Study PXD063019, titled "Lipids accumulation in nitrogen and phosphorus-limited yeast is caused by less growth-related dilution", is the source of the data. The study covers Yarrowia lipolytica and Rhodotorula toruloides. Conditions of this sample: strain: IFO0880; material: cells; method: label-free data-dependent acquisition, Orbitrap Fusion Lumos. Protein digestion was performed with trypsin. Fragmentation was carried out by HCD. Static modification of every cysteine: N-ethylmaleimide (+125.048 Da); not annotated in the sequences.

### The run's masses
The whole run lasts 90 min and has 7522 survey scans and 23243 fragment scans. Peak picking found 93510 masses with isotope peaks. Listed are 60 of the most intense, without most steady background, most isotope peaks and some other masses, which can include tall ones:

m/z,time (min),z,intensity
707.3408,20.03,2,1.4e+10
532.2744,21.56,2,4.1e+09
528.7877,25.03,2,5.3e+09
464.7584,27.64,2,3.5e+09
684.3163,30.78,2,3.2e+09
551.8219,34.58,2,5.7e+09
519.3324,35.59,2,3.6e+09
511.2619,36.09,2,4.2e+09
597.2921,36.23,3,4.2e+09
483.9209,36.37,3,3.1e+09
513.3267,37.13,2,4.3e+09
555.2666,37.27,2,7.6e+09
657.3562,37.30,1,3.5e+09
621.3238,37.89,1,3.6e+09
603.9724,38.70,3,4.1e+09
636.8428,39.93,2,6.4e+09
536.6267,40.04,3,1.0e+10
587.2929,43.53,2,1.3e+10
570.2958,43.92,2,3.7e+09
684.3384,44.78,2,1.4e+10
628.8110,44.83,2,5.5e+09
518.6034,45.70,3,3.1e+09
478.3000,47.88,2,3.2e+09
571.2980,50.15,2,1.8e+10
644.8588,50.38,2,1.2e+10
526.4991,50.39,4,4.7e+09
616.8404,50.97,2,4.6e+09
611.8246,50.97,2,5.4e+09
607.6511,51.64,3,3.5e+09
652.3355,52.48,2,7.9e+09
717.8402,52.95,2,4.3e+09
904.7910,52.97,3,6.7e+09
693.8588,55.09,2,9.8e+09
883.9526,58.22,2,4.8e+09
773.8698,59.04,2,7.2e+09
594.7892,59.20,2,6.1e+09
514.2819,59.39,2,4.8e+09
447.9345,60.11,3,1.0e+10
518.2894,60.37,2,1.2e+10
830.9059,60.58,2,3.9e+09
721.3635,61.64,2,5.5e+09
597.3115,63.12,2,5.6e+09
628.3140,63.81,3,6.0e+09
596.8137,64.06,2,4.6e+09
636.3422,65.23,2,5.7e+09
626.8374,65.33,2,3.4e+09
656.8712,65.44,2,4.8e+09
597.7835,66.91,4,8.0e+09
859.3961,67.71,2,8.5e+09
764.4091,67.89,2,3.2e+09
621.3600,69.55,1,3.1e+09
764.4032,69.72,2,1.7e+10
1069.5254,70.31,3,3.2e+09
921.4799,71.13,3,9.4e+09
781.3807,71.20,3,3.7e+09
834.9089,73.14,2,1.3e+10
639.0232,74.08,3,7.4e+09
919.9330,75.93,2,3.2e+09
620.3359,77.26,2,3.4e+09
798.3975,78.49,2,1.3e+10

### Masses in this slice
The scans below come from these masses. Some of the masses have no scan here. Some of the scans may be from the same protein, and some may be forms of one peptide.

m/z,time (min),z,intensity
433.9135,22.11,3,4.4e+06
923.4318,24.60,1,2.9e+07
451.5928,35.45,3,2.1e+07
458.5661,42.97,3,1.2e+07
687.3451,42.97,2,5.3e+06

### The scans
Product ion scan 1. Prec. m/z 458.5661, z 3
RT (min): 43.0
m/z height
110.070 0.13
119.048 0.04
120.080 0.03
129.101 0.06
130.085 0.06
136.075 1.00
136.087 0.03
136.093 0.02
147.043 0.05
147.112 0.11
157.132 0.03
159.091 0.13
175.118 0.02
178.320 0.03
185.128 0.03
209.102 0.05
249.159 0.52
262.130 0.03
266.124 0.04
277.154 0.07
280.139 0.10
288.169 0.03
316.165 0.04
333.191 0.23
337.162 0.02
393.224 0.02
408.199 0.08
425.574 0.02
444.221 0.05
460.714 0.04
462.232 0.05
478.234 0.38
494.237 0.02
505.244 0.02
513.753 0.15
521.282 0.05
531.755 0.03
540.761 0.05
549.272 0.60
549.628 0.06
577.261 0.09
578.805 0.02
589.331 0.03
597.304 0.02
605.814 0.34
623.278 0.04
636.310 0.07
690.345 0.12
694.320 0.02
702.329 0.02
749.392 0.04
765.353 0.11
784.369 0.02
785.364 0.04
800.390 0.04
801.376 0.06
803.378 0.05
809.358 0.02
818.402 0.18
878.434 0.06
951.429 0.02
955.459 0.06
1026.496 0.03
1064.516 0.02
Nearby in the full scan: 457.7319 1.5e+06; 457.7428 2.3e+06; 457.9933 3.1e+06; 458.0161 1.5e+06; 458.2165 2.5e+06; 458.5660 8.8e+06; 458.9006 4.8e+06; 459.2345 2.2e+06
Interpretation: YLAAHQIDEWK
P(correct): 99%
Runners-up: nothing close
Protein: BY PROTMAP: gi|342320342|gb|EGU12283.1| EXS family protein/ERD1/XPR1/SYG1 family protein [Rhodotorula glutinis ATCC 204091] (FGENESH: predicted gene_18.33, A0A0K3CW07)
Ions assigned: y1 at 147.112, y2 at 333.191, y3 at 462.232, y4 at 577.261, y5 at 690.345, y6 at 818.402, y7 at 955.459, y7++ at 478.234, y8 at 1026.496, y8++ at 513.753, y9++ at 549.272, y10++ at 605.814, b2 at 277.154, y1-H2O at 129.101, y1-NH3 at 130.085, y2-NH3 at 316.165, y3-H2O at 444.221, y5-NH3++ at 337.162, y6-H2O at 800.390, y6-NH3 at 801.376, y8-NH3++ at 505.244, y9-NH3++ at 540.761, y10-NH3++ at 597.304, a2 at 249.159, internal LA-CO at 157.132, internal LA at 185.128, internal AH at 209.102, internal HQ at 266.124, internal AAH at 280.139, internal LAAH at 393.224, internal AAHQ at 408.199, internal HQID at 494.237, imm. H at 110.070, imm. Y at 136.075, imm. W at 159.091

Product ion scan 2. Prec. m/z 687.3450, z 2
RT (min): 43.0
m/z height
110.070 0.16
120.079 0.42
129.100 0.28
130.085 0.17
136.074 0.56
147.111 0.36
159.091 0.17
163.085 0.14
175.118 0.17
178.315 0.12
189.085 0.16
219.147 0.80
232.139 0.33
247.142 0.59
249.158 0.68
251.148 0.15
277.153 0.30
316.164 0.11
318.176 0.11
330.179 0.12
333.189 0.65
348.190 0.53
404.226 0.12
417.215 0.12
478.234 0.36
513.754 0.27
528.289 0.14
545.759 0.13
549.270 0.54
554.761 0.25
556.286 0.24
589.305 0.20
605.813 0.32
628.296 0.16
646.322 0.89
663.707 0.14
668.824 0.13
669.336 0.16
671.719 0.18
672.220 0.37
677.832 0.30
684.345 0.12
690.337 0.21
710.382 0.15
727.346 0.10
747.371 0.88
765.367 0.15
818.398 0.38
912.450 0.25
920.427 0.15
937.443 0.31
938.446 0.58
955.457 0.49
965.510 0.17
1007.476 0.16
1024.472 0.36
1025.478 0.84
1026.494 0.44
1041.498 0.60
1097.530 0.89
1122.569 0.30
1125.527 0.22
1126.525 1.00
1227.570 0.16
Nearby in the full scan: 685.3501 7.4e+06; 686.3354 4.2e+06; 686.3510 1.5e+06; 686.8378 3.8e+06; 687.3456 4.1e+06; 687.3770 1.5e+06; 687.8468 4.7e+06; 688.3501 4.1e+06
Same neutral mass as scan 1, in a different charge state and at about the same time. Recurring here: that scan's y5, y6, y7, y7++, y8, y8++, y9++ and y10++.
Interpretation: YLAAHQIDEWK
P(correct): 99%
Runners-up: nothing close
Protein: BY PROTMAP: gi|342320342|gb|EGU12283.1| EXS family protein/ERD1/XPR1/SYG1 family protein [Rhodotorula glutinis ATCC 204091] (FGENESH: predicted gene_18.33, A0A0K3CW07)
Ions assigned: y1 at 147.111, y2 at 333.189, y5 at 690.337, y6 at 818.398, y7 at 955.457, y7++ at 478.234, y8 at 1026.494, y8++ at 513.754, y9 at 1097.530, y9++ at 549.270, y10++ at 605.813, b2 at 277.153, b3 at 348.190, b5 at 556.286, b6 at 684.345, b8 at 912.450, b9 at 1041.498, b10 at 1227.570, y1-H2O at 129.100, y1-NH3 at 130.085, y2-NH3 at 316.164, y7-H2O at 937.443, y7-NH3 at 938.446, b3-H2O at 330.179, b9-NH3 at 1024.472, a2 at 249.158, a5 at 528.289, imm. H at 110.070, imm. Y at 136.074, imm. W at 159.091

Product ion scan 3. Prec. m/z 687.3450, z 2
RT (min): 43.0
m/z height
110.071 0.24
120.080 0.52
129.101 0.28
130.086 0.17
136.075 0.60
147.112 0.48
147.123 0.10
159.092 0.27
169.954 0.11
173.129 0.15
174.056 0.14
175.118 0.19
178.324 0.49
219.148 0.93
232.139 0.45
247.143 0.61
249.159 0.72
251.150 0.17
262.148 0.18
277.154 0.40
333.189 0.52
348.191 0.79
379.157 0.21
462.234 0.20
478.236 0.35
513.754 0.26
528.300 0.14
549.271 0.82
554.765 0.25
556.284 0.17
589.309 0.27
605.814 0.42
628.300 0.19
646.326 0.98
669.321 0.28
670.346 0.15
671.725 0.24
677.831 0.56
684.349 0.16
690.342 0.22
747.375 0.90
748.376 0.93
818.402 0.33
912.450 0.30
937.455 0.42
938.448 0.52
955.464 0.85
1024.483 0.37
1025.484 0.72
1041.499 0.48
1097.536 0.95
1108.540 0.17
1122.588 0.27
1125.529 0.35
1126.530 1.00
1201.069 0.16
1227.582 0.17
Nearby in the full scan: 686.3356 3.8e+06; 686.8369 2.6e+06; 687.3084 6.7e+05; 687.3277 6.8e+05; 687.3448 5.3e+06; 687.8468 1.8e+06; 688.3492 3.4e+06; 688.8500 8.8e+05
Same precursor as scan 2 and at about the same time. The peaks in common include scan 2's y5, y6, y7, y7++, y8++, y9, y9++ and y10++.
Interpretation: YLAAHQIDEWK
P(correct): 99%
Runners-up: nothing close
Protein: BY PROTMAP: gi|342320342|gb|EGU12283.1| EXS family protein/ERD1/XPR1/SYG1 family protein [Rhodotorula glutinis ATCC 204091] (FGENESH: predicted gene_18.33, A0A0K3CW07)
Ions assigned: y1 at 147.112, y2 at 333.189, y3 at 462.234, y5 at 690.342, y6 at 818.402, y7 at 955.464, y7++ at 478.236, y8++ at 513.754, y9 at 1097.536, y9++ at 549.271, y10++ at 605.814, b2 at 277.154, b3 at 348.191, b5 at 556.284, b6 at 684.349, b8 at 912.450, b9 at 1041.499, b10 at 1227.582, y1-H2O at 129.101, y1-NH3 at 130.086, y7-H2O at 937.455, y7-NH3 at 938.448, b9-NH3 at 1024.483, a2 at 249.159, imm. H at 110.071, imm. Y at 136.075, imm. W at 159.092

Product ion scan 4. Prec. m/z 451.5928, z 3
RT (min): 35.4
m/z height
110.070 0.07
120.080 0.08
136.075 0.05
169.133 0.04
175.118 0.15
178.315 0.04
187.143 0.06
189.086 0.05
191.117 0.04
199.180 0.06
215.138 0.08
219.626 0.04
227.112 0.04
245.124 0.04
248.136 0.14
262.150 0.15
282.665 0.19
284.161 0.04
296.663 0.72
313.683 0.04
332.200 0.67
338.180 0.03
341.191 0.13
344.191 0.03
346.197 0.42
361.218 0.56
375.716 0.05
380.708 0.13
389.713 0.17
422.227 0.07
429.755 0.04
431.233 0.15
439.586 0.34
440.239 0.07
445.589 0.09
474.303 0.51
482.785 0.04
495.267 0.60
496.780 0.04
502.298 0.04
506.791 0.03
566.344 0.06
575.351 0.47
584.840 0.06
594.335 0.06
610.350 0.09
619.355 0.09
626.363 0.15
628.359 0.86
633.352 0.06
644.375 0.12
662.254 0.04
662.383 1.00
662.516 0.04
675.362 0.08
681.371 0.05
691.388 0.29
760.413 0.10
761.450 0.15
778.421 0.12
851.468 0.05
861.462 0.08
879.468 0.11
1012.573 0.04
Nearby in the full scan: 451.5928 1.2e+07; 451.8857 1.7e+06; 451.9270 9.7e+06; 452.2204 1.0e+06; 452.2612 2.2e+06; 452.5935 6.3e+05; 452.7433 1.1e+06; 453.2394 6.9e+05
Interpretation: PSRPGPVSTLVSR
P(correct): 99%
Runners-up: nothing close
Protein: FGENESH: predicted gene_6.423 protein (FGENESH: predicted gene_6.423, A0A0K3CGG8)
Ions assigned: y1 at 175.118, y2 at 262.150, y3 at 361.218, y4 at 474.303, y5 at 575.351, y6 at 662.383, y7 at 761.450, y8++ at 429.755, y10 at 1012.573, y10++ at 506.791, y11++ at 584.840, y12++ at 628.359, b3 at 341.191, b4++ at 219.626, b5 at 495.267, b5++ at 248.136, b6++ at 296.663, b7 at 691.388, b7++ at 346.197, b8 at 778.421, b8++ at 389.713, b9 at 879.468, b9++ at 440.239, b10++ at 496.780, y2-NH3 at 245.124, y3-NH3 at 344.191, y6-H2O at 644.375, y12-H2O++ at 619.355, b8-H2O at 760.413, b8-H2O++ at 380.708, b9-H2O at 861.462, b9-H2O++ at 431.233, a9 at 851.468, prec-H2O+++ at 445.589, internal TL-CO at 187.143, internal ST at 189.086, internal TL at 215.138, internal PVS at 284.161

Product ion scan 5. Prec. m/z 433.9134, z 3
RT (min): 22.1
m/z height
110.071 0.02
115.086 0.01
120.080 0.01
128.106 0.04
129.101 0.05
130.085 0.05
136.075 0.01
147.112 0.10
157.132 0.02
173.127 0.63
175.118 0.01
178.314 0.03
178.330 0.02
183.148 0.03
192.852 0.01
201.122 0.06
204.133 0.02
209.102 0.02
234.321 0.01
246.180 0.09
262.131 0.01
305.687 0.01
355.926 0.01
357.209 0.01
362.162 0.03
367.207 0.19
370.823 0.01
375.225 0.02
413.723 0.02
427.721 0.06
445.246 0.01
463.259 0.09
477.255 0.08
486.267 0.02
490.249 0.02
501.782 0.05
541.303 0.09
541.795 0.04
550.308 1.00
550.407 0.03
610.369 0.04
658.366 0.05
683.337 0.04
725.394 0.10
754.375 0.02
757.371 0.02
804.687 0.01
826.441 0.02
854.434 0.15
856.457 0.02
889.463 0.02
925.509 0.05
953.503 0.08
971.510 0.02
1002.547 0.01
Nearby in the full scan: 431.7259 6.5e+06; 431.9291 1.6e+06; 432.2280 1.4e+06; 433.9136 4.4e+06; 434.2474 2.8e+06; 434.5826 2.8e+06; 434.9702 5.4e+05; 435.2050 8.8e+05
Interpretation: SIPIRKDDEVK
P(correct): 99%
Runners-up: nothing close
Protein: FGENESH: predicted gene_6.423 protein (FGENESH: predicted gene_6.423, A0A0K3CGG8)
Ions assigned: y1 at 147.112, y2 at 246.180, y3 at 375.225, y4 at 490.249, y7 at 889.463, y7++ at 445.246, y8 at 1002.547, y8++ at 501.782, y9++ at 550.308, y9+++ at 367.207, b2 at 201.122, b8 at 925.509, b8++ at 463.259, y1-H2O at 129.101, y1-NH3 at 130.085, y3-H2O at 357.209, y9-H2O++ at 541.303, y9-NH3++ at 541.795, a2 at 173.127, internal PIRKD at 610.369, internal PIRKDD at 725.394

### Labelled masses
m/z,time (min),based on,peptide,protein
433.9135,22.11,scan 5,SIPIRKDDEVK,FGENESH: predicted gene_6.423 protein (A0A0K3CGG8)
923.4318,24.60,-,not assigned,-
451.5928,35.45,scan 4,PSRPGPVSTLVSR,FGENESH: predicted gene_6.423 protein (A0A0K3CGG8)
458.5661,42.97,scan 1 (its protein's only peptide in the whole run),YLAAHQIDEWK,BY PROTMAP: gi|342320342|gb|EGU12283.1| EXS family protein/ERD1/XPR1/SYG1 family protein [Rhodotorula glutinis ATCC 204091] (A0A0K3CW07) (rests on one peptide)
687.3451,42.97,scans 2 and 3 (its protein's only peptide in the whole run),YLAAHQIDEWK,BY PROTMAP: gi|342320342|gb|EGU12283.1| EXS family protein/ERD1/XPR1/SYG1 family protein [Rhodotorula glutinis ATCC 204091] (A0A0K3CW07) (rests on one peptide)

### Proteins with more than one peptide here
- Scans 4 and 5: 2 peptides of FGENESH: predicted gene_6.423 protein (FGENESH: predicted gene_6.423, A0A0K3CGG8). These scans cover residues 43-53 and 583-595 of its 765 residues.